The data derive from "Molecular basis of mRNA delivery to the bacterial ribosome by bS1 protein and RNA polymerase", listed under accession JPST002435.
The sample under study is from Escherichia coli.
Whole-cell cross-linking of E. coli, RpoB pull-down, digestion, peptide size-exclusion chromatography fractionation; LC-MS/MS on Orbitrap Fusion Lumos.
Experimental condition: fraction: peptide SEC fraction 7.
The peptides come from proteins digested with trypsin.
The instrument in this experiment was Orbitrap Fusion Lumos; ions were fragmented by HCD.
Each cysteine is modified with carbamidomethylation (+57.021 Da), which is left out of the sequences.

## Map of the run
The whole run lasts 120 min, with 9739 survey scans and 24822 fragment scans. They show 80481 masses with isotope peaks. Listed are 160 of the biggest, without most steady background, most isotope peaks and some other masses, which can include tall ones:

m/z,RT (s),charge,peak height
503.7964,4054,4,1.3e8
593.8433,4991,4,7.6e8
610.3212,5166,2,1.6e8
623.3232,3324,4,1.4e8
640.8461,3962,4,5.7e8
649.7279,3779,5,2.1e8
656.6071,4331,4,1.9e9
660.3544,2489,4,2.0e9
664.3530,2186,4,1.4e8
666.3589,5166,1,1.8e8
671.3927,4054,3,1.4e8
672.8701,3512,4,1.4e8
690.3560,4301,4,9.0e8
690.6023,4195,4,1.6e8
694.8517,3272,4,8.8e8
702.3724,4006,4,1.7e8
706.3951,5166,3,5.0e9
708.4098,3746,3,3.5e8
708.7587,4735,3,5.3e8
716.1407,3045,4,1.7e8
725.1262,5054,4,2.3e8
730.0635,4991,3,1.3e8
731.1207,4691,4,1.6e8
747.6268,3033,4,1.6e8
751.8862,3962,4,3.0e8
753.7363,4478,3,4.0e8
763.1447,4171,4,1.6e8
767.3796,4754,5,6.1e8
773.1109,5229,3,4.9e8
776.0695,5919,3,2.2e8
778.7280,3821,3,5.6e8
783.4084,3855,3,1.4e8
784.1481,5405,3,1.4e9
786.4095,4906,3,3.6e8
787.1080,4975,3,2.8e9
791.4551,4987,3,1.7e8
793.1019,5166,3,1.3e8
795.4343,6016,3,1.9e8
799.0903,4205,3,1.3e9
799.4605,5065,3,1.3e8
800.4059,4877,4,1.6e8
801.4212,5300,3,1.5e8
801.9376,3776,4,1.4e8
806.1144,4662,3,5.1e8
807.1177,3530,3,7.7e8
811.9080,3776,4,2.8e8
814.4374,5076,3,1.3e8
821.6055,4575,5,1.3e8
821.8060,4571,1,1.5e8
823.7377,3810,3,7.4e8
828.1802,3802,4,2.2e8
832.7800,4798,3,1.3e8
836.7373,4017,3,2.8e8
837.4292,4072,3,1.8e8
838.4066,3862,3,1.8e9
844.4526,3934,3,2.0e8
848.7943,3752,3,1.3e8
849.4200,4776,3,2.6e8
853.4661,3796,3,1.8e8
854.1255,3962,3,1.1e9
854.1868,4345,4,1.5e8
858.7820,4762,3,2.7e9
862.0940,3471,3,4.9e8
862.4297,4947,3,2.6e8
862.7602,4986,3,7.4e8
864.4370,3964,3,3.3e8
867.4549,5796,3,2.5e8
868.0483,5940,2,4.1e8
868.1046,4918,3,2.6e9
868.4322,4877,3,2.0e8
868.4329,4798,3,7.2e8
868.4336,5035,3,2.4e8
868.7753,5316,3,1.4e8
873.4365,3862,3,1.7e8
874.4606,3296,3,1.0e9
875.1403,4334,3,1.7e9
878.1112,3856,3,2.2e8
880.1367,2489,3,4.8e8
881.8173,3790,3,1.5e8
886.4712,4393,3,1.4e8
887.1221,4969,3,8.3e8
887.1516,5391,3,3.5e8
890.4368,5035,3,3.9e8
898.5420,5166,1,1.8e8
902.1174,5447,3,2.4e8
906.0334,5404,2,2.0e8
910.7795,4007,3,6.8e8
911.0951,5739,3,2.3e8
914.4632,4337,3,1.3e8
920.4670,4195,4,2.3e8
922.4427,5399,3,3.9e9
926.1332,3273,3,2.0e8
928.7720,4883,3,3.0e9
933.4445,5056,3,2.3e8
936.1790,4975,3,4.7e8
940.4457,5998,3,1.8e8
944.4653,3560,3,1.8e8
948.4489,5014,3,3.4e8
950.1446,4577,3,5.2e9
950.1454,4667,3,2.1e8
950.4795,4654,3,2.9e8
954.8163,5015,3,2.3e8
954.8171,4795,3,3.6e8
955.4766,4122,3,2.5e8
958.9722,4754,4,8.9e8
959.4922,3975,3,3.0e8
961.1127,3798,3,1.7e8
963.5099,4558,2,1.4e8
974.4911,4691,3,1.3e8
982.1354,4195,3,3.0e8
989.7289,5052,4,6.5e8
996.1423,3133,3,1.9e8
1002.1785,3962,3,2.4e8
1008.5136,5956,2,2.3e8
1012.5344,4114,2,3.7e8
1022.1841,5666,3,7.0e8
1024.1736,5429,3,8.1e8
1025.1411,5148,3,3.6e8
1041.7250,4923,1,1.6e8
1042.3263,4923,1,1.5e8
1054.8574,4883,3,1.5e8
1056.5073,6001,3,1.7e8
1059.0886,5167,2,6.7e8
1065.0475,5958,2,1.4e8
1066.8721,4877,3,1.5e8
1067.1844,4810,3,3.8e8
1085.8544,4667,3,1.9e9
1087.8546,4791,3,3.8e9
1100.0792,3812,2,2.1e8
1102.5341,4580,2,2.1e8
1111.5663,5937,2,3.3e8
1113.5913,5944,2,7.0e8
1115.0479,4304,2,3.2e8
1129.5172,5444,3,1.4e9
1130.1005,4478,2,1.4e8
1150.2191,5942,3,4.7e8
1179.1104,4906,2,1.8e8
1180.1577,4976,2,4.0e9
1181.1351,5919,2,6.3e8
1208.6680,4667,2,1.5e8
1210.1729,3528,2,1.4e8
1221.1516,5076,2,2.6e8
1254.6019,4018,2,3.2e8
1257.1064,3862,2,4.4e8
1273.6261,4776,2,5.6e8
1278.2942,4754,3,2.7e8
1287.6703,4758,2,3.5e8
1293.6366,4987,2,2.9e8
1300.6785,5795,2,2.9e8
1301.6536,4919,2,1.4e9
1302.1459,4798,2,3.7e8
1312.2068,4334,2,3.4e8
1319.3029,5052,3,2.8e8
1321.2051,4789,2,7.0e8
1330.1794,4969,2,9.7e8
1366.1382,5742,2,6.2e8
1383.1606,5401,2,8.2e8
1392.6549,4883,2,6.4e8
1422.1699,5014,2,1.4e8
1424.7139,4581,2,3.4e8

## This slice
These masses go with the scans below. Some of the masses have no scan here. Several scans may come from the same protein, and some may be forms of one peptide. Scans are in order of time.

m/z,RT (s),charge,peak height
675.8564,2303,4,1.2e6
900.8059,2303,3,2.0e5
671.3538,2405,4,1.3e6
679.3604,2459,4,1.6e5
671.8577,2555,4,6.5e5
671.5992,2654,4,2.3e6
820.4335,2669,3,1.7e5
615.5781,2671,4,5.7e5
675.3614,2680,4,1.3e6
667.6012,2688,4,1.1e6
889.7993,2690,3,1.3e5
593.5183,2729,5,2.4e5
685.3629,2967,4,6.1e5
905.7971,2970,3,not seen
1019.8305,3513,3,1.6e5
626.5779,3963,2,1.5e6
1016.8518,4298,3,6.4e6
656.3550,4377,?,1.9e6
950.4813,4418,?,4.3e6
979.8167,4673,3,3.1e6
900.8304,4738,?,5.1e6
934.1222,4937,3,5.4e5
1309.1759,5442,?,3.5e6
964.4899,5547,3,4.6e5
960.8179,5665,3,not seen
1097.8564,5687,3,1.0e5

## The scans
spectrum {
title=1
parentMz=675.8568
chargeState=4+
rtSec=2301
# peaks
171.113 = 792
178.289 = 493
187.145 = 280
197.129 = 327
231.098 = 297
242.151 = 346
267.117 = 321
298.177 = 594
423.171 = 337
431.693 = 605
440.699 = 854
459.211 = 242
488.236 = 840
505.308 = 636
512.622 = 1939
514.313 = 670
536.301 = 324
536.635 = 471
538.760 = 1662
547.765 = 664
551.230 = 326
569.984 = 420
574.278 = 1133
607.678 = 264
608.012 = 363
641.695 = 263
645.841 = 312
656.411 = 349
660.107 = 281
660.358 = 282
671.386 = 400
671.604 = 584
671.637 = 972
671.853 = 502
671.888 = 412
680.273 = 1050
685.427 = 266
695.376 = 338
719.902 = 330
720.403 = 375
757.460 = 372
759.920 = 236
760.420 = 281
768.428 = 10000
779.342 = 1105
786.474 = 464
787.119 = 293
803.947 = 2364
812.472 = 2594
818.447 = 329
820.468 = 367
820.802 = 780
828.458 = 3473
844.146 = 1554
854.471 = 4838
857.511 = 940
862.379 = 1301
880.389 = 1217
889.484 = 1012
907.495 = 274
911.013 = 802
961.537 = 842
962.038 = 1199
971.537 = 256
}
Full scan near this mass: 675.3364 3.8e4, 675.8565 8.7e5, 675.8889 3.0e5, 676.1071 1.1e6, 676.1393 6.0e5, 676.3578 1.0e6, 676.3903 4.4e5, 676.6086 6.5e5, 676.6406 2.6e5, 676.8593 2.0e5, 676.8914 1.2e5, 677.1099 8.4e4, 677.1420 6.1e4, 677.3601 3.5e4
Likeliest peptide: M(+15.99)FQQEVTITAPNGLHTRPAAQFVK, fairly high, 90%
Interpreted peaks: int(GL) = 171.11; y3²⁺ = 197.13; a2 = 267.12; b3 = 423.17; y14³⁺ = 512.62; y15³⁺ = 536.30; y15³⁺ 13C = 536.64; b4 = 551.23; y16³⁺ = 569.98; y17³⁺ = 607.68; y17³⁺ 13C = 608.01; precursor-NH3⁴⁺ = 671.60; precursor-NH3⁴⁺ 13C = 671.85; b5 = 680.27; y13²⁺ = 719.90; y13²⁺ 13C = 720.40; y14-NH3²⁺ = 759.92; y14-NH3²⁺ 13C = 760.42; y14²⁺ = 768.43; b6 = 779.34; y15²⁺ = 803.95; y16²⁺ = 854.47; b7-H2O = 862.38; b7 = 880.39; y17²⁺ = 911.01; y18²⁺ = 961.54; y18²⁺ 13C = 962.04

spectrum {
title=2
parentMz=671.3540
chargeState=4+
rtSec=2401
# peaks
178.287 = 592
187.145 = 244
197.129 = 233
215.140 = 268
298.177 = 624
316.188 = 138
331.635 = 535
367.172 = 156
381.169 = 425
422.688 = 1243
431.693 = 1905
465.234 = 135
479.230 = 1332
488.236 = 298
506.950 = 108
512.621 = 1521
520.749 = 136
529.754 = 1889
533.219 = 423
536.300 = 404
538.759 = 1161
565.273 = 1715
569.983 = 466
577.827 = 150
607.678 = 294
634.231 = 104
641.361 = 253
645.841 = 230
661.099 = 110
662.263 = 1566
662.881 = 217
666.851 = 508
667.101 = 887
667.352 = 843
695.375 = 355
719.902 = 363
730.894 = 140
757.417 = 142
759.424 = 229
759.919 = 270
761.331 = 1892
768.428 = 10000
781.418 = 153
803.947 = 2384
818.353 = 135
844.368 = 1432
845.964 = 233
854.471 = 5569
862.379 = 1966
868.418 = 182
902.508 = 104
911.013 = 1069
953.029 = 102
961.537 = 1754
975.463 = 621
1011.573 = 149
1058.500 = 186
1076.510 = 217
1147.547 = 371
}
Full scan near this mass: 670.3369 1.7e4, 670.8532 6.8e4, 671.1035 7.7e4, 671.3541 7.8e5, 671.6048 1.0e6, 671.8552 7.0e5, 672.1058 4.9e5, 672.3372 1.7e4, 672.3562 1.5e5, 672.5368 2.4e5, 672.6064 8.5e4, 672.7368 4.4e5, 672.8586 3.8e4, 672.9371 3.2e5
Likeliest peptide: M(+15.99)FQQE(-18.01)VTITAPNGLHTRPAAQFVK, very low, 30%
Interpreted peaks: int(TI-CO) = 187.15; y3²⁺ = 197.13; int(TI) = 215.14; int(TIT-H2O) = 298.18; int(TIT) = 316.19; y14³⁺ = 512.62; b4-H2O = 533.22; y15³⁺ = 536.30; y16³⁺ = 569.98; y10²⁺ = 577.83; y17³⁺ = 607.68; y18³⁺ = 641.36; b5 = 662.26; y12²⁺ = 662.88; precursor-H2O⁴⁺ = 666.85; precursor-NH3⁴⁺ = 667.10; precursor-NH3⁴⁺ 13C = 667.35; y13²⁺ = 719.90; y14-H2O²⁺ = 759.42; y14-NH3²⁺ = 759.92; b6 = 761.33; y14²⁺ = 768.43; y15²⁺ = 803.95; b7-H2O = 844.37; y16-NH3²⁺ = 845.96; y16²⁺ = 854.47; b7 = 862.38; y17-NH3²⁺ = 902.51; y17²⁺ = 911.01; y18-NH3²⁺ = 953.03; y18²⁺ = 961.54; b8 = 975.46; b9-H2O = 1058.50; b9 = 1076.51; b10 = 1147.55

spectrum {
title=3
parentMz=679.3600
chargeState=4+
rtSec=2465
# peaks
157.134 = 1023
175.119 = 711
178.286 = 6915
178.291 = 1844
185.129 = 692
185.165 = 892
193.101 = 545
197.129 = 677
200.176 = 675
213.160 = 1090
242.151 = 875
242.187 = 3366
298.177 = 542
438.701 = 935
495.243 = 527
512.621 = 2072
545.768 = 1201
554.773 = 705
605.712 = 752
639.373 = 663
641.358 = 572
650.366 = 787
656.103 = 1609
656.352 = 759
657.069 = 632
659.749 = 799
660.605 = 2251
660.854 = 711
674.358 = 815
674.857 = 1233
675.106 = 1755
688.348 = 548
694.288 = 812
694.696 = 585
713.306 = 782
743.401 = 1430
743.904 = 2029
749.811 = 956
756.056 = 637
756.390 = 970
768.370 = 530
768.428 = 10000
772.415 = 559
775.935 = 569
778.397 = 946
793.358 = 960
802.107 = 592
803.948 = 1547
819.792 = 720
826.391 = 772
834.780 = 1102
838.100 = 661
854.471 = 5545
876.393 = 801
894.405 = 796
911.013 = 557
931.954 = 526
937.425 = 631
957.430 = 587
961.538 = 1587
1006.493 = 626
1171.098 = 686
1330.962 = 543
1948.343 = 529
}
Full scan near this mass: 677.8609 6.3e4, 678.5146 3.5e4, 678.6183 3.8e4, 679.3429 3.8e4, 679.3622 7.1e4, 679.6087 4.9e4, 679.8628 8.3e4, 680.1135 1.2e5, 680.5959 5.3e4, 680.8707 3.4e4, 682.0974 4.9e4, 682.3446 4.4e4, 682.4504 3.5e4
Likeliest peptide: M(+15.99)FQQE(+14.02)VTITAPNGLHTRPAAQFVK, very low, 35%
Interpreted peaks: y3²⁺ = 197.13; y14³⁺ = 512.62; y18³⁺ = 641.36; precursor-H2O⁴⁺ = 674.86; precursor-NH3⁴⁺ = 675.11; b5 = 694.29; y14²⁺ = 768.43; b6 = 793.36; y15²⁺ = 803.95; y16²⁺ = 854.47; b7-H2O = 876.39; b7 = 894.41; y17²⁺ = 911.01; y18²⁺ = 961.54

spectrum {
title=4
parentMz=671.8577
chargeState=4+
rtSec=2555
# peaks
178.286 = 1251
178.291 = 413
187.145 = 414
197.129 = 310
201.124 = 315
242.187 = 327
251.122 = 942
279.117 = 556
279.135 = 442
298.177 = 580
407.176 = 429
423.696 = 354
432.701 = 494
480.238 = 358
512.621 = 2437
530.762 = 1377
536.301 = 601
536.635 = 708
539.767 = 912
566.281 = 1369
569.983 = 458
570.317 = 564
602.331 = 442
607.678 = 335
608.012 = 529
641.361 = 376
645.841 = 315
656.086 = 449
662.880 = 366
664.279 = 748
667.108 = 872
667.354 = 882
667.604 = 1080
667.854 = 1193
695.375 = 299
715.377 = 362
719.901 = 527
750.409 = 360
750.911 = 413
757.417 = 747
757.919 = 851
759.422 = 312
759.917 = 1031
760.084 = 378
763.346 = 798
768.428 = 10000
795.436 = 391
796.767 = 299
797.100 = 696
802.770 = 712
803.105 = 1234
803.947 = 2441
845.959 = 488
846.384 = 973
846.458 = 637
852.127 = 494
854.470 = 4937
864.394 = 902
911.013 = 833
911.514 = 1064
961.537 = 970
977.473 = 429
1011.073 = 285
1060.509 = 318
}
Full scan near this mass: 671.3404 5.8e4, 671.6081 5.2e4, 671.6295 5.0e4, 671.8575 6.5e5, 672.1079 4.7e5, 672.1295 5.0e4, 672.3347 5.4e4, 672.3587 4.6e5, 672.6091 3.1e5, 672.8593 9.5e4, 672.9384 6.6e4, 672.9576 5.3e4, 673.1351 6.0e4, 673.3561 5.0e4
Against scan 1, this peptide measures about 16.00 Da lighter. The peaks in common include scan 1's y14³⁺, y15²⁺, y15³⁺, y16²⁺, y16³⁺, y17²⁺, y17³⁺ and y18²⁺. Moved by the same mass: scan 1's b3 to 407.18, b5 to 664.28, b6 to 763.35, b7 to 864.39.
Likeliest peptide: MFQQEVTITAPNGLHTRPAAQFVK, fairly high, 90%
Interpreted peaks: y3²⁺ = 197.13; int(VT) = 201.12; a2 = 251.12; b2 = 279.12; b3 = 407.18; y14³⁺ = 512.62; y15³⁺ = 536.30; y15³⁺ 13C = 536.64; y16³⁺ = 569.98; y21⁴⁺ = 570.32; y22⁴⁺ = 602.33; y17³⁺ = 607.68; y17³⁺ 13C = 608.01; y18³⁺ = 641.36; y12²⁺ = 662.88; b5 = 664.28; precursor-H2O⁴⁺ = 667.35; precursor-NH3⁴⁺ = 667.60; precursor-NH3⁴⁺ 13C = 667.85; y13²⁺ = 719.90; y14-H2O²⁺ = 759.42; y14-NH3²⁺ = 759.92; y21³⁺ = 760.08; b6 = 763.35; y14²⁺ = 768.43; y15-NH3²⁺ = 795.44; y22³⁺ = 802.77; y22³⁺ 13C = 803.11; y15²⁺ = 803.95; y16-NH3²⁺ = 845.96; b7-H2O = 846.38; y16-NH3²⁺ 13C = 846.46; y16²⁺ = 854.47; b7 = 864.39; y17²⁺ = 911.01; y17²⁺ 13C = 911.51; y18²⁺ = 961.54; b8 = 977.47; y19²⁺ = 1011.07; b9-H2O = 1060.51

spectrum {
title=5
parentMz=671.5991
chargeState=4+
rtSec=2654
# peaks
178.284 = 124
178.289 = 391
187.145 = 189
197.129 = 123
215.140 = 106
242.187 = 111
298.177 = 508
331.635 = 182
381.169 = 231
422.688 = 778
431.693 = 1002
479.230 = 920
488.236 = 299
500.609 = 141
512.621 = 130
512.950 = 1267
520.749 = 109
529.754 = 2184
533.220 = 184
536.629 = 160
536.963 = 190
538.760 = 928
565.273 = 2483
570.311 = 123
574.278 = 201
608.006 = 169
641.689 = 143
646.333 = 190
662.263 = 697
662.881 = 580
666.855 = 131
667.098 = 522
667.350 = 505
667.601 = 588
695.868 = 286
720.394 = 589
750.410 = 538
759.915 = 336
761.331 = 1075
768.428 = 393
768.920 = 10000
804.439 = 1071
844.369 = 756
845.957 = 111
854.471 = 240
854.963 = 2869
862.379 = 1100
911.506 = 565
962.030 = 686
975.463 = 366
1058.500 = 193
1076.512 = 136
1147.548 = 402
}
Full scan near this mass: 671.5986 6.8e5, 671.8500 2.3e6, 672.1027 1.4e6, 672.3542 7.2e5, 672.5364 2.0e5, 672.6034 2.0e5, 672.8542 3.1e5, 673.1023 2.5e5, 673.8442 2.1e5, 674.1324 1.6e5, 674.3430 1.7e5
Likeliest peptide: no reliable match

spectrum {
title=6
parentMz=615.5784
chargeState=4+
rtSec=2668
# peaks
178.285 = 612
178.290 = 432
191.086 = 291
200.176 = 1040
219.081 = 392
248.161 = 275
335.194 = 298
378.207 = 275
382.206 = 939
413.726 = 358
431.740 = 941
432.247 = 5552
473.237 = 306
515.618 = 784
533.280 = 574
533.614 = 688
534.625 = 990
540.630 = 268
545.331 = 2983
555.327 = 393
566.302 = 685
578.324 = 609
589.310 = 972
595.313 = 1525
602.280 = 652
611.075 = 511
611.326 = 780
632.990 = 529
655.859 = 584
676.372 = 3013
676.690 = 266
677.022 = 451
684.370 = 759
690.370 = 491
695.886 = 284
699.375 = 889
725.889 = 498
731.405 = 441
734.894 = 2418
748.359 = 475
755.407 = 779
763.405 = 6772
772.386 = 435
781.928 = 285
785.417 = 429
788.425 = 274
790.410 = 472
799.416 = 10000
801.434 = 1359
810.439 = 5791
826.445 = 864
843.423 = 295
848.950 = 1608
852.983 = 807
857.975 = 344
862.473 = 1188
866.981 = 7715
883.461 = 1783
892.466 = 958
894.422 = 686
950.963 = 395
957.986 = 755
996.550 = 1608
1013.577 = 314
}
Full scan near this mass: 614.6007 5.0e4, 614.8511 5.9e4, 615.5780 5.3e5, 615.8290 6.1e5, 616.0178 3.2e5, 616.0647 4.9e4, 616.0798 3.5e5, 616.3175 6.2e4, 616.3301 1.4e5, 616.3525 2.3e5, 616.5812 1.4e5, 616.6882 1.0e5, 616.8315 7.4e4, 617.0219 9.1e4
Likeliest peptide: VRDALEAAGLKADSAEVSMIPSTK, high, 99%
Interpreted peaks: int(SM-CO) = 191.09; int(SM) = 219.08; y2 = 248.16; y3 = 335.19; b7²⁺ = 378.21; y7²⁺ = 382.21; b8²⁺ = 413.73; y8²⁺ = 431.74; y4 = 432.25; b16³⁺ = 533.28; b16³⁺ 13C = 533.61; y5 = 545.33; b5 = 555.33; b17³⁺ = 566.30; b18³⁺ = 595.31; precursor-H2O⁴⁺ = 611.08; precursor-NH3⁴⁺ = 611.33; b13²⁺ = 655.86; y6 = 676.37; b20³⁺ = 676.69; b20³⁺ 13C = 677.02; b6 = 684.37; b14-H2O²⁺ = 690.37; b14²⁺ = 699.38; b15-H2O²⁺ = 725.89; b15²⁺ = 734.89; b7 = 755.41; y7 = 763.41; b16-H2O²⁺ = 790.41; b16²⁺ = 799.42; b8 = 826.45; b17²⁺ = 848.95; y8 = 862.47; b9 = 883.46; b18²⁺ = 892.47; b19²⁺ = 957.99; b10 = 996.55

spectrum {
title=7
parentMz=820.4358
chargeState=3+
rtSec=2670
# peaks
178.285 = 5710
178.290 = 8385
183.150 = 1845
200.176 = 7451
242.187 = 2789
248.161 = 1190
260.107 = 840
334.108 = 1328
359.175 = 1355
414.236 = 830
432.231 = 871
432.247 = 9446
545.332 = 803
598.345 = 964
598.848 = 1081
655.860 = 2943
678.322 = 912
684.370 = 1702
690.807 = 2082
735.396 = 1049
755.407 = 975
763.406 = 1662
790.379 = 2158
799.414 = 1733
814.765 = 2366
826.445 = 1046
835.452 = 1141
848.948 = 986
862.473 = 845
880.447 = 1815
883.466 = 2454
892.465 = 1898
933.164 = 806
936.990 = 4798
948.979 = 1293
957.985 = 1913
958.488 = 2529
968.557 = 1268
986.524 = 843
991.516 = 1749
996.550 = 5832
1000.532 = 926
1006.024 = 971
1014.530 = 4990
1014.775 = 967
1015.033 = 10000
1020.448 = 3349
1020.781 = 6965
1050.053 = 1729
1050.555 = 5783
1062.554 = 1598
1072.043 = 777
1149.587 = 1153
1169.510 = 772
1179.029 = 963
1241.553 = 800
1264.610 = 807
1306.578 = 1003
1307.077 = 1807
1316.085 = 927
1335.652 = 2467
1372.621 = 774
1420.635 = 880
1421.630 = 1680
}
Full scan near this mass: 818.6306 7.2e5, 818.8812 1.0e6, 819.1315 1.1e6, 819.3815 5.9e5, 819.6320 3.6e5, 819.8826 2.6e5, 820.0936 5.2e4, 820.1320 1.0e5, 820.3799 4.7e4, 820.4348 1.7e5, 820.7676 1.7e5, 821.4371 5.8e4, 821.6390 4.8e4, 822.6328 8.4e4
Same neutral mass as scan 6, in a different charge state and at about the same time. Recurring here: scan 6's b17²⁺, b18²⁺, b19²⁺, y2, y4, y5, y7 and y8.
Likeliest peptide: VRDALEAAGLKADSAEVSMIPSTK, high, 99%
Interpreted peaks: y2 = 248.16; y4-H2O = 414.24; y4 = 432.25; y5 = 545.33; b12²⁺ = 598.35; b12²⁺ 13C = 598.85; b13²⁺ = 655.86; b6 = 684.37; b7 = 755.41; y7 = 763.41; b16²⁺ = 799.41; precursor-NH3³⁺ = 814.77; b8 = 826.45; b17²⁺ = 848.95; y8 = 862.47; b9 = 883.47; b18²⁺ = 892.47; b19-H2O²⁺ = 948.98; b19²⁺ = 957.99; b19²⁺ 13C = 958.49; a10 = 968.56; y9 = 991.52; b10 = 996.55; y20-H2O²⁺ = 1000.53; b20-NH3²⁺ = 1006.02; b20²⁺ = 1014.53; b20²⁺ 13C = 1015.03; y10 = 1062.55; y11 = 1149.59; y12 = 1264.61; y13 = 1335.65

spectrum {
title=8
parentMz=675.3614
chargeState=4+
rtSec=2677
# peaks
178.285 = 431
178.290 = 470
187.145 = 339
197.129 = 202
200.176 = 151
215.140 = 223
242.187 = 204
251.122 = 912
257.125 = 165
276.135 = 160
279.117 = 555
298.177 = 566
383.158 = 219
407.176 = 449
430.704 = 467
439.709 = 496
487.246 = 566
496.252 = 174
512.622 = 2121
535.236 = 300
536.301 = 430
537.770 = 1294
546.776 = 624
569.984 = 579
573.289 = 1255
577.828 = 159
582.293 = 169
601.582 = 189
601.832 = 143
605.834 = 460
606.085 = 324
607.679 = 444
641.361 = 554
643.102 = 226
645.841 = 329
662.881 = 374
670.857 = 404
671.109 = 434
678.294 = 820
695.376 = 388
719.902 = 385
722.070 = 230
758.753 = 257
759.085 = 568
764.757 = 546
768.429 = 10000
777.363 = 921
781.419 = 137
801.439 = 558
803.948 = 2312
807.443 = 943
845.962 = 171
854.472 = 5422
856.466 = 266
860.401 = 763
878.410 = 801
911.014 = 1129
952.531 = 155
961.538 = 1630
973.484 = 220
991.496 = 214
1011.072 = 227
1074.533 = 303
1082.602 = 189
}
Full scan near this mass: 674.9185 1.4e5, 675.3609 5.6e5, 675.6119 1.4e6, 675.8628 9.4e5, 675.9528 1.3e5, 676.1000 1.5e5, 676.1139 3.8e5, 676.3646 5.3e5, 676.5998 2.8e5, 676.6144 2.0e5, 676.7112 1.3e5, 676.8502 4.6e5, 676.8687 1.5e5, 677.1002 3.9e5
Relative to scan 4, this peptide measures about 14.01 Da heavier. The peaks in common include scan 4's y15³⁺, y16²⁺, y16³⁺, y17²⁺, y17³⁺, y18²⁺, y18³⁺ and y19²⁺. Moved by the same mass, divided by the ion's charge: scan 4's b5 to 678.29, b6 to 777.36, b7 to 878.41, b8 to 991.50, y21³⁺ to 764.76.
Likeliest peptide: MFQQE(+14.02)VTITAPNGLHTRPAAQFVK, fairly high, 90%
Interpreted peaks: int(TI-CO) = 187.15; y3²⁺ = 197.13; int(TI) = 215.14; a2 = 251.12; int(QQ) = 257.13; int(FQ) = 276.14; b2 = 279.12; b3 = 407.18; y14³⁺ = 512.62; b4 = 535.24; y15³⁺ = 536.30; y16³⁺ = 569.98; y10²⁺ = 577.83; y22⁴⁺ = 605.83; y22⁴⁺ 13C = 606.09; y17³⁺ = 607.68; y18³⁺ = 641.36; y12²⁺ = 662.88; precursor-H2O⁴⁺ = 670.86; precursor-NH3⁴⁺ = 671.11; b5 = 678.29; y13²⁺ = 719.90; y20³⁺ = 722.07; y21³⁺ = 764.76; y14²⁺ = 768.43; b6 = 777.36; y15²⁺ = 803.95; y22³⁺ = 807.44; y16-NH3²⁺ = 845.96; y16²⁺ = 854.47; y23³⁺ = 856.47; b7-H2O = 860.40; b7 = 878.41; y17²⁺ = 911.01; y18-H2O²⁺ = 952.53; y18²⁺ = 961.54; b8-H2O = 973.48; b8 = 991.50; y19²⁺ = 1011.07; b9-H2O = 1074.53; y20²⁺ = 1082.60

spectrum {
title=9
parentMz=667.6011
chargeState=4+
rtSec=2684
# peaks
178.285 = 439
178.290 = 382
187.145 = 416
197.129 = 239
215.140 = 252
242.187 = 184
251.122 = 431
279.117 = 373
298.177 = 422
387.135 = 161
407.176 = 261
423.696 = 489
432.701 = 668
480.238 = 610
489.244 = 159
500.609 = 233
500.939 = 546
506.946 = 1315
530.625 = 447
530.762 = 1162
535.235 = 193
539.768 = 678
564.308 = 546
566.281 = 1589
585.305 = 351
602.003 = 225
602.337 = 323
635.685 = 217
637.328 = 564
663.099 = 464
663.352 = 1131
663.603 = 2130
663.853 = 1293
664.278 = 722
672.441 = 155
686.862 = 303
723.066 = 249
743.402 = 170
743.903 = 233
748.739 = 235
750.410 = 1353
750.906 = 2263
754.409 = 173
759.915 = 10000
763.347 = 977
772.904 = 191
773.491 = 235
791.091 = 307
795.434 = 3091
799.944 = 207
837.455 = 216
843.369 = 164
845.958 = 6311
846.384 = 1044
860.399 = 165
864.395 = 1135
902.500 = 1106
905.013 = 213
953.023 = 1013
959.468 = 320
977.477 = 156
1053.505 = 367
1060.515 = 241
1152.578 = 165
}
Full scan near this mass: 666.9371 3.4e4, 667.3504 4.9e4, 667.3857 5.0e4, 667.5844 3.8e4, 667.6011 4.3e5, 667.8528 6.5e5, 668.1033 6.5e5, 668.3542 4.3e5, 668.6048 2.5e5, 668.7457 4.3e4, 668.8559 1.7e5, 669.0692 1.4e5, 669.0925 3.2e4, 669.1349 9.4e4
Likeliest peptide: MFQQEVTITAPNGLHTRPAAQ(-17.03)FVK, very low, 20% or MFQQEVTITAPN(-17.03)GLHTRPAAQFVK, very low, 20%
Positional isomers that this scan does not fully resolve.
Interpreted peaks for the leading candidate: int(TI-CO) = 187.15; y3²⁺ = 197.13; int(TI) = 215.14; a2 = 251.12; b2 = 279.12; b3 = 407.18; y14³⁺ = 506.95; y15³⁺ = 530.63; b4 = 535.24; y16³⁺ = 564.31; y17³⁺ = 602.00; y17³⁺ 13C = 602.34; y18³⁺ = 635.69; precursor-H2O⁴⁺ = 663.10; precursor-H2O⁴⁺ 13C = 663.35; precursor-H2O⁴⁺ 13C2 = 663.60; precursor-H2O⁴⁺ 13C3 = 663.85; b5 = 664.28; y14-H2O²⁺ = 750.91; y21³⁺ = 754.41; y14²⁺ = 759.92; b6 = 763.35; y15²⁺ = 795.43; y16²⁺ = 845.96; b7-H2O = 846.38; b7 = 864.40; y17²⁺ = 902.50; y18²⁺ = 953.02; b8-H2O = 959.47; b8 = 977.48; b9-H2O = 1060.52

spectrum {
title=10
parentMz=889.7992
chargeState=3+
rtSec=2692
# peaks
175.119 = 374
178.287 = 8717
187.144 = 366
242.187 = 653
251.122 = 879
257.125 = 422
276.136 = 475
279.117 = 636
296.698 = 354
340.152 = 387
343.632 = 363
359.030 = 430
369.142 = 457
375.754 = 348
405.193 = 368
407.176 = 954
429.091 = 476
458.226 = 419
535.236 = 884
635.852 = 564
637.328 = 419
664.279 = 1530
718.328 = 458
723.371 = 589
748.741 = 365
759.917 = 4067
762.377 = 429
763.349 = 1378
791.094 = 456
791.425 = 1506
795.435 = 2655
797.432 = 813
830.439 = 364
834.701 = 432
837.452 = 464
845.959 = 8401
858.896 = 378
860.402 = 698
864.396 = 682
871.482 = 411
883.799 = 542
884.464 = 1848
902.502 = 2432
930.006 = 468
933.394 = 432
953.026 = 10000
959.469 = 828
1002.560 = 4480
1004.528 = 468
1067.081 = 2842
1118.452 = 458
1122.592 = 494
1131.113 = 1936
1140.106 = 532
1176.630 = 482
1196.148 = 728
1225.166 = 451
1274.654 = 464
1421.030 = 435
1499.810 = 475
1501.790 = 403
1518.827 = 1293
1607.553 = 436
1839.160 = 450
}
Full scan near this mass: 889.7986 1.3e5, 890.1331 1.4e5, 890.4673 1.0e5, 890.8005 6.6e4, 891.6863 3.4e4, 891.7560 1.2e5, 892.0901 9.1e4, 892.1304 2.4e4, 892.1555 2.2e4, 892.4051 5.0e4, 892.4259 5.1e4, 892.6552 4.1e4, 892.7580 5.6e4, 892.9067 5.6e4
Likeliest peptide: no confident match

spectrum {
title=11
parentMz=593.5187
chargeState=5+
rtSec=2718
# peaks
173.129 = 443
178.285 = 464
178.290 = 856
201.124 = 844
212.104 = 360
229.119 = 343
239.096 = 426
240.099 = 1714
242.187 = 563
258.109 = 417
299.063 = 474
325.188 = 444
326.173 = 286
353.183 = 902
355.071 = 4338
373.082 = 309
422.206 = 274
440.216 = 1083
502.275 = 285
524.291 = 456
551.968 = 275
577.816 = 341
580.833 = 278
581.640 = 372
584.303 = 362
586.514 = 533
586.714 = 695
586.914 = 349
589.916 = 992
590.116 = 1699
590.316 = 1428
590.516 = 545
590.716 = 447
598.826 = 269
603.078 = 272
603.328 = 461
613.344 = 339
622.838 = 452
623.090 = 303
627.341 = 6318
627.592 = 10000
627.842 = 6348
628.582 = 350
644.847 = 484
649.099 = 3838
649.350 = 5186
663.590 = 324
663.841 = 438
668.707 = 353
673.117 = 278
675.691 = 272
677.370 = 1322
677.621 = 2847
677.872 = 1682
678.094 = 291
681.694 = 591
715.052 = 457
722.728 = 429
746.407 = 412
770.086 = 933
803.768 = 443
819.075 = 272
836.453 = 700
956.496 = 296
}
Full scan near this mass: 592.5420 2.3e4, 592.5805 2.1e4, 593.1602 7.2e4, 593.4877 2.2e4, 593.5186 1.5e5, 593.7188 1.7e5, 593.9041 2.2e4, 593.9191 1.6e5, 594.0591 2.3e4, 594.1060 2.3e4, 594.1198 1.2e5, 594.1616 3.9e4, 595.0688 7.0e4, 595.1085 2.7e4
Likeliest peptide: EQLSPTAAYHLVHEQVISPLHSHLTR, fairly high, 90%
Interpreted peaks: b2-H2O = 240.10; b2 = 258.11; b3-H2O = 353.18; b4-H2O = 440.22; y9²⁺ = 524.29; y14³⁺ = 551.97; y10²⁺ = 580.83; precursor-H2O⁵⁺ = 589.92; precursor-NH3⁵⁺ = 590.12; precursor-NH3⁵⁺ 13C = 590.32; precursor-NH3⁵⁺ 13C2 = 590.52; precursor-NH3⁵⁺ 13C3 = 590.72; y5 = 613.34; y18³⁺ = 722.73; y19³⁺ = 746.41; y20³⁺ = 770.09; y21³⁺ = 803.77

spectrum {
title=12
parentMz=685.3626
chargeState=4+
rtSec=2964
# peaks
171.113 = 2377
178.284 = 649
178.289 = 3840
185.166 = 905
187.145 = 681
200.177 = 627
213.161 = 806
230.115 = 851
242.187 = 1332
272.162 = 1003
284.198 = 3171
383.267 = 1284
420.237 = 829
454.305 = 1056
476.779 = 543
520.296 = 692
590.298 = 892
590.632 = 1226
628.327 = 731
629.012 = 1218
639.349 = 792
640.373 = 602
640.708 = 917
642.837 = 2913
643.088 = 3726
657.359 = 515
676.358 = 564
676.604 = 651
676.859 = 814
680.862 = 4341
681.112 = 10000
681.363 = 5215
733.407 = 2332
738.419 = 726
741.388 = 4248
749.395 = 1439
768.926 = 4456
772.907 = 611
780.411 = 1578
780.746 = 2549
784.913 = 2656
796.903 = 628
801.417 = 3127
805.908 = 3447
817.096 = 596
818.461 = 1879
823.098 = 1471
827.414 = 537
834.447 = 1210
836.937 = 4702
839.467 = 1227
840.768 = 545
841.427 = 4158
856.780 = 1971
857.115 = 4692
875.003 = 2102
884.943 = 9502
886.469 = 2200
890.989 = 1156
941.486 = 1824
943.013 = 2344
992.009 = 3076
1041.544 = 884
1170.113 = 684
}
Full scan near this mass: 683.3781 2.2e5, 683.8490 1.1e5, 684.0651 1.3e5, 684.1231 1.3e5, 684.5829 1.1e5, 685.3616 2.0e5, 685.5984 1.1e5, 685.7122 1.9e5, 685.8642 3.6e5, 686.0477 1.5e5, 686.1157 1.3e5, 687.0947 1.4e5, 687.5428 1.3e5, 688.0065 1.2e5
Likeliest peptide: GLTQGTVVTISAEGEDEQKAVEHLVK, fairly high, 90%
Interpreted peaks: b2 = 171.11; int(LV-CO) = 185.17; int(LV) = 213.16; int(TQ) = 230.12; b3 = 272.16; y16³⁺ = 590.30; y16³⁺ 13C = 590.63; b7-H2O = 639.35; y24⁴⁺ = 642.84; y24⁴⁺ 13C = 643.09; b7 = 657.36; precursor-H2O⁴⁺ = 680.86; precursor-NH3⁴⁺ = 681.11; precursor-NH3⁴⁺ 13C = 681.36; b8-H2O = 738.42; y13²⁺ = 741.39; y22³⁺ = 780.41; y22³⁺ 13C = 780.75; y14-H2O²⁺ = 796.90; y14²⁺ = 805.91; y23³⁺ = 823.10; b9-H2O = 839.47; y15²⁺ = 841.43; y24³⁺ = 856.78; y24³⁺ 13C = 857.12; y16²⁺ = 884.94; y17²⁺ = 941.49; y18²⁺ = 992.01; y19²⁺ = 1041.54; y22²⁺ = 1170.11

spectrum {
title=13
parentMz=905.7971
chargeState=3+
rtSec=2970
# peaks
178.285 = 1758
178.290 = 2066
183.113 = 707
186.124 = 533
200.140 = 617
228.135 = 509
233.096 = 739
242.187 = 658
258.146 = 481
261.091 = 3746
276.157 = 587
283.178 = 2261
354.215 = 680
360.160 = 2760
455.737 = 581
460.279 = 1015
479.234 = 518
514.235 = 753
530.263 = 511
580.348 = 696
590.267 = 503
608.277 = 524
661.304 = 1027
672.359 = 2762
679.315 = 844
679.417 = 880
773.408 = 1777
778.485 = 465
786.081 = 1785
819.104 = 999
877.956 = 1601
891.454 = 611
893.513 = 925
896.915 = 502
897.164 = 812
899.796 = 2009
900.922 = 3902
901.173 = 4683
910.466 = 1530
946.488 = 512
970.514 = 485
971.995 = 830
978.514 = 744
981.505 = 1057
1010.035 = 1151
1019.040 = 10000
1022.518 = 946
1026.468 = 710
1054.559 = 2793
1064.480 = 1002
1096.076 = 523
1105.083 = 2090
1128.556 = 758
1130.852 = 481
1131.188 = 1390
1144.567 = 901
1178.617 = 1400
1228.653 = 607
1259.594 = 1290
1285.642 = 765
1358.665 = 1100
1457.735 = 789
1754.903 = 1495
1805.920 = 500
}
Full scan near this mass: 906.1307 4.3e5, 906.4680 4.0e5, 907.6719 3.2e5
Likeliest peptide: MEVFTAPGKPTVVVDYAHTPDALEK, high, 99%
Interpreted peaks: int(GK) = 186.12; a2 = 233.10; y2-H2O = 258.15; b2 = 261.09; y2 = 276.16; int(PGK) = 283.18; int(APGK) = 354.22; b3 = 360.16; y8²⁺ = 455.74; y4 = 460.28; int(PGKPTV) = 580.35; b5-H2O = 590.27; b5 = 608.28; b6-H2O = 661.30; y6 = 672.36; b6 = 679.32; y7 = 773.41; y22³⁺ = 786.08; y23³⁺ = 819.10; y16²⁺ = 877.96; precursor-H2O³⁺ = 899.80; y8 = 910.47; y18²⁺ = 970.51; b18²⁺ = 972.00; y9 = 981.51; y19-H2O²⁺ = 1010.04; y19²⁺ = 1019.04; b19²⁺ = 1022.52; y20²⁺ = 1054.56; y21-H2O²⁺ = 1096.08; y21²⁺ = 1105.08; b21²⁺ = 1128.56; y10 = 1144.57; y22²⁺ = 1178.62; y11 = 1259.59; y12 = 1358.67; y13 = 1457.74; y16 = 1754.90; b17 = 1805.92

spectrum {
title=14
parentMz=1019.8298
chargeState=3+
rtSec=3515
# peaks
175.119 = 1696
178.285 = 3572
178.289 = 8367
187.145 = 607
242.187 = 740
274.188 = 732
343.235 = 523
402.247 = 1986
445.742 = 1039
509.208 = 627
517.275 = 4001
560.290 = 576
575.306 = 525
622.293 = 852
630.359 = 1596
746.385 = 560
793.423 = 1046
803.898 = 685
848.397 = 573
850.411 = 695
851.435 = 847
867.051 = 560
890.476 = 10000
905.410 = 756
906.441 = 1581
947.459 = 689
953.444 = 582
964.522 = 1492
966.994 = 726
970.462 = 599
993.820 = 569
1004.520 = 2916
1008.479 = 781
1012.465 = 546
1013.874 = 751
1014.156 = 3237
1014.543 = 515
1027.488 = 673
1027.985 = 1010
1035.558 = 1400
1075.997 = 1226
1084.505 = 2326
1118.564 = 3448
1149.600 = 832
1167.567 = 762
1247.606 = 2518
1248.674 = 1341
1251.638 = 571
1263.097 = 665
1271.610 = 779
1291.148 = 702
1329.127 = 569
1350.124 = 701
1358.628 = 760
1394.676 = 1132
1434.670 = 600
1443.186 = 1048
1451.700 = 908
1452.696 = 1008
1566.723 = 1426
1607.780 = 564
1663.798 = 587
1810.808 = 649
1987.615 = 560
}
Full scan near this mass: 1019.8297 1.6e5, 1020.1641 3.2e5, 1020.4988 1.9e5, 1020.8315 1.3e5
Likeliest peptide: TLKPTM(+15.99)YIANVNEDGFENNPYLDQVR, high, 98%
Interpreted peaks: y1 = 175.12; a2 = 187.15; int(LK) = 242.19; y2 = 274.19; b3 = 343.24; y3 = 402.25; y7²⁺ = 445.74; int(PTM(+15.99)Y) = 509.21; y4 = 517.28; b10²⁺ = 575.31; int(PTM(+15.99)YI) = 622.29; y5 = 630.36; b13²⁺ = 746.39; y6 = 793.42; b14²⁺ = 803.90; b7 = 851.44; y7 = 890.48; y15²⁺ = 905.41; b8 = 964.52; b17²⁺ = 970.46; y8 = 1004.52; precursor-NH3³⁺ = 1014.16; b18²⁺ = 1027.49; b18²⁺ 13C = 1027.99; b9 = 1035.56; b19-NH3²⁺ = 1076.00; b19²⁺ = 1084.51; y9 = 1118.56; b10 = 1149.60; y10 = 1247.61; b11 = 1248.67; y11 = 1394.68; y12-NH3 = 1434.67; y12 = 1451.70; y12 13C = 1452.70; y13 = 1566.72; b15 = 1663.80

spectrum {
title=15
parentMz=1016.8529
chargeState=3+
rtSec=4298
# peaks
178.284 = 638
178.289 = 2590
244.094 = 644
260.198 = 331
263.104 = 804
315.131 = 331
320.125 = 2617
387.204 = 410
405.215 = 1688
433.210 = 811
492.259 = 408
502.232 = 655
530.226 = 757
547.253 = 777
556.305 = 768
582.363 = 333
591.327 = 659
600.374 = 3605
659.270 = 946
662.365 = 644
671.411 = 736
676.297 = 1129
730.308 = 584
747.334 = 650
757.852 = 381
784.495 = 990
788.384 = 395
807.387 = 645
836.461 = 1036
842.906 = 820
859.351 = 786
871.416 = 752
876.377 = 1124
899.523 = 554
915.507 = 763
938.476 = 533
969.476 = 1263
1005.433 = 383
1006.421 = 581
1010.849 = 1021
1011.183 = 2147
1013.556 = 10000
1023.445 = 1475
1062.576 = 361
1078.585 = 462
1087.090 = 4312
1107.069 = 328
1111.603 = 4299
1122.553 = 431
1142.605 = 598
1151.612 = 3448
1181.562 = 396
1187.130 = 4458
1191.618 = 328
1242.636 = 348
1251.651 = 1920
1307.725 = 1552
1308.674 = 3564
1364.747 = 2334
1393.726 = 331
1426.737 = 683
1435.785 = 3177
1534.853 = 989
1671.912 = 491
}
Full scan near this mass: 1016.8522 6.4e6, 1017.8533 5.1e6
Likeliest peptide: FDGLNEAEFPGTVHVAGPVPDDIAPGSVLK, high, 99%
Interpreted peaks: int(NE) = 244.09; y2 = 260.20; b2 = 263.10; int(NEA) = 315.13; b3 = 320.13; a4 = 405.22; b4 = 433.21; int(PGTVH) = 492.26; b5-NH3 = 530.23; b5 = 547.25; y11²⁺ = 556.31; y6-H2O = 582.36; int(PGTVHV) = 591.33; y6 = 600.37; b6-NH3 = 659.27; y7 = 671.41; b6 = 676.30; b7-NH3 = 730.31; b7 = 747.33; b14²⁺ = 757.85; y8 = 784.50; b15²⁺ = 807.39; y17²⁺ = 836.46; b16²⁺ = 842.91; b8-NH3 = 859.35; b17²⁺ = 871.42; b8 = 876.38; y9 = 899.52; b19²⁺ = 969.48; b9-H2O = 1005.43; b9-NH3 = 1006.42; precursor-H2O³⁺ = 1010.85; precursor-NH3³⁺ = 1011.18; y21²⁺ = 1013.56; b9 = 1023.45; y22-NH3²⁺ = 1078.59; y22²⁺ = 1087.09; y11 = 1111.60; y23-H2O²⁺ = 1142.61; y23²⁺ = 1151.61; y24²⁺ = 1187.13; y25-H2O²⁺ = 1242.64; y25²⁺ = 1251.65; y13 = 1307.73; y26²⁺ = 1308.67; y14 = 1364.75; y28²⁺ = 1393.73; y15 = 1435.79; y16 = 1534.85; y17 = 1671.91

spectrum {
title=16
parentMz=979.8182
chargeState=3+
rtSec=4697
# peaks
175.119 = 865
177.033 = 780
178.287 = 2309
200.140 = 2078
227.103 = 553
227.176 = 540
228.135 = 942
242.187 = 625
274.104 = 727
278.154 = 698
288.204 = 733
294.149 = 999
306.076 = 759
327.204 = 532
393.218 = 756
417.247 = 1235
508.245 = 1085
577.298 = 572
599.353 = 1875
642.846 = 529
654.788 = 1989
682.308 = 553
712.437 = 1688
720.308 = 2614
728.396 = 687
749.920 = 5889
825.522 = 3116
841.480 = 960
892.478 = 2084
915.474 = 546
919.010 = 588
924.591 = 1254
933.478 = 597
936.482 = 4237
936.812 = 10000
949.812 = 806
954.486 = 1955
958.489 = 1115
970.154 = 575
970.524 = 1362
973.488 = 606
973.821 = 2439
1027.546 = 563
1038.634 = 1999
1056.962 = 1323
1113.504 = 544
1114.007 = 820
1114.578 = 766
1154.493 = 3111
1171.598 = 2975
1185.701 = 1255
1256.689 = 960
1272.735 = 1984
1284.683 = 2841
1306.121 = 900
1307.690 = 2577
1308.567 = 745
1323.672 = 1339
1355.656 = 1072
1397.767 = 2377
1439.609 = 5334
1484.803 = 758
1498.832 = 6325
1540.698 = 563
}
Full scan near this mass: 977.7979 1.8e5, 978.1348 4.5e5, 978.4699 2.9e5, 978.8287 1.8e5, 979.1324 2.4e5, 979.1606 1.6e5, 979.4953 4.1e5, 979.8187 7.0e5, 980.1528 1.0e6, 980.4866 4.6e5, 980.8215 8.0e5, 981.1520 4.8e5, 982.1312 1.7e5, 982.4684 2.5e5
Likeliest peptide: not identified

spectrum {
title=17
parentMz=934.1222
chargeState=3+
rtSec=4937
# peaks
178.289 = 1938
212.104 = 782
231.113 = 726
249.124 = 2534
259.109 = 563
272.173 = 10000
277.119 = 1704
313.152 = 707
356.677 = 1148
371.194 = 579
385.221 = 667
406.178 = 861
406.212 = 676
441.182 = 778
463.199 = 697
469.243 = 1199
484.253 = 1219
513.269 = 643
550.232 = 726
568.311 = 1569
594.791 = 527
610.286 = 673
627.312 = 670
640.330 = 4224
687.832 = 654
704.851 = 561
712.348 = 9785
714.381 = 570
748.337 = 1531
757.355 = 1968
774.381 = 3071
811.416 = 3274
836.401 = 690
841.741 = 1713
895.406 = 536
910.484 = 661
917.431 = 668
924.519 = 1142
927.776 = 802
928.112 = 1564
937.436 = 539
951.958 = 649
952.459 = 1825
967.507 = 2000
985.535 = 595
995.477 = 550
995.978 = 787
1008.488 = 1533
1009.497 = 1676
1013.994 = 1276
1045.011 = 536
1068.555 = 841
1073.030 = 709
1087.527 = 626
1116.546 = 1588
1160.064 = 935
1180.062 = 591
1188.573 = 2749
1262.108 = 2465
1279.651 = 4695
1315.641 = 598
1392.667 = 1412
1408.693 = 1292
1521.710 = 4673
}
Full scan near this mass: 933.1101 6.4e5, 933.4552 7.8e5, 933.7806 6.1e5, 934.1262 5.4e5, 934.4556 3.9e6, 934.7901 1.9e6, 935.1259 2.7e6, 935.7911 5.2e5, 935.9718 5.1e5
Likeliest peptide: AGIEAANFPFCTIEPNTGVVPMPDPR, high, 99%
Interpreted peaks: int(PN) = 212.10; y2 = 272.17; int(PNT) = 313.15; y6²⁺ = 356.68; b4 = 371.19; y7²⁺ = 406.21; int(PMPD) = 441.18; int(PNTGV) = 469.24; y4 = 484.25; b6 = 513.27; int(PNTGVV) = 568.31; b7-NH3 = 610.29; b7 = 627.31; y12²⁺ = 640.33; y13²⁺ = 704.85; y6 = 712.35; int(PFCTIE) = 748.34; b8-NH3 = 757.36; b8 = 774.38; y7 = 811.42; y8 = 910.48; precursor-H2O³⁺ = 928.11; y9 = 967.51; y18²⁺ = 1013.99; y10 = 1068.56; y19²⁺ = 1087.53; y21²⁺ = 1180.06; y12 = 1279.65; b13 = 1392.67; y13 = 1408.69; b14 = 1521.71

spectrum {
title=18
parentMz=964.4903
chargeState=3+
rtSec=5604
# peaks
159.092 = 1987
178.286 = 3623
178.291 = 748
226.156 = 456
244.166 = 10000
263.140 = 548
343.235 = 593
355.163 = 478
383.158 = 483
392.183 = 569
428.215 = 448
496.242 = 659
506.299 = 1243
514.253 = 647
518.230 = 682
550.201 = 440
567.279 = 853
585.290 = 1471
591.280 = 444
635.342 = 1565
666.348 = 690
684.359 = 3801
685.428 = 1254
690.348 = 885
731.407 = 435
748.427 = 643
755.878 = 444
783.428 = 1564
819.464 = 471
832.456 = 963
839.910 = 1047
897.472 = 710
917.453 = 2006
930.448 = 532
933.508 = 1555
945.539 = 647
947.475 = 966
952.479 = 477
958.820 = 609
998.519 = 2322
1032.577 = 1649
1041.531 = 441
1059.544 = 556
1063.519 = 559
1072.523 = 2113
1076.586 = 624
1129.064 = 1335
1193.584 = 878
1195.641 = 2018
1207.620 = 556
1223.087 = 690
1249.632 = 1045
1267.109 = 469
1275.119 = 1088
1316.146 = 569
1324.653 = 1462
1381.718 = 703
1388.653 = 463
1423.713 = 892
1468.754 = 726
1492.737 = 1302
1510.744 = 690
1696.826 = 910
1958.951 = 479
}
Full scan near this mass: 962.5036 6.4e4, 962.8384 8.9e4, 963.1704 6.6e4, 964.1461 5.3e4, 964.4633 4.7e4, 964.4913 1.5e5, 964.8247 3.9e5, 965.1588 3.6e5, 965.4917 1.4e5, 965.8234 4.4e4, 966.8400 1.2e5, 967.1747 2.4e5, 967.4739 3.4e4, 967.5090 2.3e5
Likeliest peptide: EVGDLAVVNTPAGEASWYVNAIEYVKP, high, 99%
Interpreted peaks: W immonium = 159.09; y2-H2O = 226.16; y2 = 244.17; int(YV) = 263.14; y3 = 343.24; int(PAGE) = 355.16; b4-H2O = 383.16; int(EYV) = 392.18; int(NAIE) = 428.22; b5-H2O = 496.24; y4 = 506.30; b5 = 514.25; b6-H2O = 567.28; b6 = 585.29; y5 = 635.34; b7-H2O = 666.35; b7 = 684.36; y6-NH3 = 731.41; y6 = 748.43; b8 = 783.43; y7 = 819.46; b9 = 897.47; y8 = 933.51; y17²⁺ = 947.48; precursor-NH3³⁺ = 958.82; b10 = 998.52; y9 = 1032.58; y10 = 1195.64; y11 = 1381.72; b15 = 1423.71; y12 = 1468.75; b16-H2O = 1492.74; b16 = 1510.74; b17 = 1696.83; b19 = 1958.95

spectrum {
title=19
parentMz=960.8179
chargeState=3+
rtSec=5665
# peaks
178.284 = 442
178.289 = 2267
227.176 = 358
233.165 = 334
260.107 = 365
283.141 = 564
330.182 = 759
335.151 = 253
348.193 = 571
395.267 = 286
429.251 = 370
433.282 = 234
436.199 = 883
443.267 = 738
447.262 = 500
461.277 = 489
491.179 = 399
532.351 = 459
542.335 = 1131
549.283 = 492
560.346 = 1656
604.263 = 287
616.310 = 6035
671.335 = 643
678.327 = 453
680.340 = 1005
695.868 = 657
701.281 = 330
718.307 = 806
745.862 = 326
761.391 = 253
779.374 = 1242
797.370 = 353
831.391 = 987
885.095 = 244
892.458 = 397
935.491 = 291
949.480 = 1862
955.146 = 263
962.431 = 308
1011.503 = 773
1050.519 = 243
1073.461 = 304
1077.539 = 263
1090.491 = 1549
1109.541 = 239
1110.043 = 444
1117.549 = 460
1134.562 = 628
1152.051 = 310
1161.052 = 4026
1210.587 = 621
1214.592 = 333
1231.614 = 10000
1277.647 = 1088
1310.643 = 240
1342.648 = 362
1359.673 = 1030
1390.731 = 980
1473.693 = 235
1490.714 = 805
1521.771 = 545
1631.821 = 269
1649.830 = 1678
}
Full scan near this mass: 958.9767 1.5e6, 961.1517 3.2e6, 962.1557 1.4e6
Likeliest peptide: LFSIVPDYDLNIMQPGQGLTEITCR, high, 99%
Interpreted peaks: a2 = 233.17; int(MQ) = 260.11; int(QPG) = 283.14; b3-H2O = 330.18; y2 = 335.15; b3 = 348.19; a4 = 433.28; y3 = 436.20; b4-H2O = 443.27; int(FSIV) = 447.26; b4 = 461.28; int(PDYD) = 491.18; a5 = 532.35; b5-H2O = 542.34; y4 = 549.28; b5 = 560.35; int(PDYDL) = 604.26; y11²⁺ = 616.31; y12-H2O²⁺ = 671.34; y5 = 678.33; y12²⁺ = 680.34; int(PDYDLN) = 718.31; y13²⁺ = 745.86; y6 = 779.37; y7 = 892.46; b8 = 935.49; y8 = 949.48; precursor-NH3³⁺ = 955.15; b9 = 1050.52; y9 = 1077.54; y10 = 1134.56; y20-H2O²⁺ = 1152.05; y20²⁺ = 1161.05; y21²⁺ = 1210.59; y11-NH3 = 1214.59; y11 = 1231.61; b11 = 1277.65; y23²⁺ = 1310.64; y12-NH3 = 1342.65; y12 = 1359.67; b12 = 1390.73; y13-NH3 = 1473.69; y13 = 1490.71; b13 = 1521.77; b14-H2O = 1631.82; b14 = 1649.83

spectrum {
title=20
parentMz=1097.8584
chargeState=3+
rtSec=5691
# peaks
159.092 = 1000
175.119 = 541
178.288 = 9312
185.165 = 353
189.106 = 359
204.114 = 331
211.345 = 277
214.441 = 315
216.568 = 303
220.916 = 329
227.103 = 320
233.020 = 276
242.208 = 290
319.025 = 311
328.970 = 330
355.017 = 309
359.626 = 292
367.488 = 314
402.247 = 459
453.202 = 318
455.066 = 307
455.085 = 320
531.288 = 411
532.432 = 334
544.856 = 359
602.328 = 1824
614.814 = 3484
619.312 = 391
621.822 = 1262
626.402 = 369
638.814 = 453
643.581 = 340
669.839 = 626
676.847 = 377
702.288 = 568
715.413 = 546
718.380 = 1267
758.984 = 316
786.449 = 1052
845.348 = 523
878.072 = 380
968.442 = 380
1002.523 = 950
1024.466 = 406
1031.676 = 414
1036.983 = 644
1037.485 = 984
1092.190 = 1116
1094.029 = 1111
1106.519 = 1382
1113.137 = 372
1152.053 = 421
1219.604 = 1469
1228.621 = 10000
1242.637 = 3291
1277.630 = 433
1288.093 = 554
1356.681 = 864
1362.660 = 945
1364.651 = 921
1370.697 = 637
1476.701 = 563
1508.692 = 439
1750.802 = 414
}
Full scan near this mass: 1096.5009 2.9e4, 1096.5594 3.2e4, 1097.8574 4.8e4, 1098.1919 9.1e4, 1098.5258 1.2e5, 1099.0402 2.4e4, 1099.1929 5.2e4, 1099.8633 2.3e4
Likeliest peptide: LVYDQVSDWLE(+14.02)NTGDWQPESEAIAEQVR, fairly high, 90%
Interpreted peaks: W immonium = 159.09; y1 = 175.12; a2 = 185.17; int(PE) = 227.10; y3 = 402.25; y4 = 531.29; y5 = 602.33; y11²⁺ = 614.81; b5 = 619.31; y12-H2O²⁺ = 669.84; y6 = 715.41; b6 = 718.38; y7 = 786.45; y9 = 1002.52; y18²⁺ = 1036.98; y18²⁺ 13C = 1037.49; precursor-NH3³⁺ = 1092.19; b9 = 1106.52; b10 = 1219.60; y11 = 1228.62; y12 = 1356.68; b11 = 1362.66; b12 = 1476.70

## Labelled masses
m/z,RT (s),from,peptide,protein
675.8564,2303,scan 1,M(+15.99)FQQEVTITAPNGLHTRPAAQFVK,ptsH
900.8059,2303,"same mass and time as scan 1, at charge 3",M(+15.99)FQQEVTITAPNGLHTRPAAQFVK,ptsH
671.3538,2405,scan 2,M(+15.99)FQQE(-18.01)VTITAPNGLHTRPAAQFVK (only a guess),"ptsH, if the peptide is right"
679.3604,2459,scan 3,M(+15.99)FQQE(+14.02)VTITAPNGLHTRPAAQFVK (only a guess),"ptsH, if the peptide is right"
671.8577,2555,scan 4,MFQQEVTITAPNGLHTRPAAQFVK,ptsH
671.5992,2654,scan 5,unlabelled,-
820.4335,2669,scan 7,VRDALEAAGLKADSAEVSMIPSTK,yebC
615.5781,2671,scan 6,VRDALEAAGLKADSAEVSMIPSTK,yebC
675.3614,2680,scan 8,MFQQE(+14.02)VTITAPNGLHTRPAAQFVK,ptsH
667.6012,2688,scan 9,MFQQEVTITAPNGLHTRPAAQ(-17.03)FVK (only a guess),"ptsH, if the peptide is right"
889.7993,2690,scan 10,unlabelled,-
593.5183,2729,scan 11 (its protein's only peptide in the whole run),EQLSPTAAYHLVHEQVISPLHSHLTR,cecR (rests on one peptide)
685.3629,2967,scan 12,GLTQGTVVTISAEGEDEQKAVEHLVK,ptsH
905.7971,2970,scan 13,MEVFTAPGKPTVVVDYAHTPDALEK,murE
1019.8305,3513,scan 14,TLKPTM(+15.99)YIANVNEDGFENNPYLDQVR,ychF
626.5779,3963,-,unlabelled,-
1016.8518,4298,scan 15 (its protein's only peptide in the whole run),FDGLNEAEFPGTVHVAGPVPDDIAPGSVLK,srlB (rests on one peptide)
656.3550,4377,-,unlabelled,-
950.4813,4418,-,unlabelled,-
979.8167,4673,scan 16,unlabelled,-
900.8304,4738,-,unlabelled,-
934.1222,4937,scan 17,AGIEAANFPFCTIEPNTGVVPMPDPR,ychF
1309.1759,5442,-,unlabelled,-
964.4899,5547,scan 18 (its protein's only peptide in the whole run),EVGDLAVVNTPAGEASWYVNAIEYVKP,greB (rests on one peptide)
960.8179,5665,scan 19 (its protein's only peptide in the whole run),LFSIVPDYDLNIMQPGQGLTEITCR,wecB (rests on one peptide)
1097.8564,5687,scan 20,LVYDQVSDWLE(+14.02)NTGDWQPESEAIAEQVR,rnb

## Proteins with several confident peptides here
- Scans 1, 4, 8 and 12: 2 peptides of Phosphocarrier protein HPr (ptsH, P0AA06). These scans cover residues 1-24 and 54-79 of its 85 residues. Scans 2, 3 and 9 may belong here too.
- Scans 14 and 17: 2 peptides of Ribosome-binding ATPase YchF (ychF, P0ABU3). These scans cover residues 25-50 and 198-223 of its 363 residues.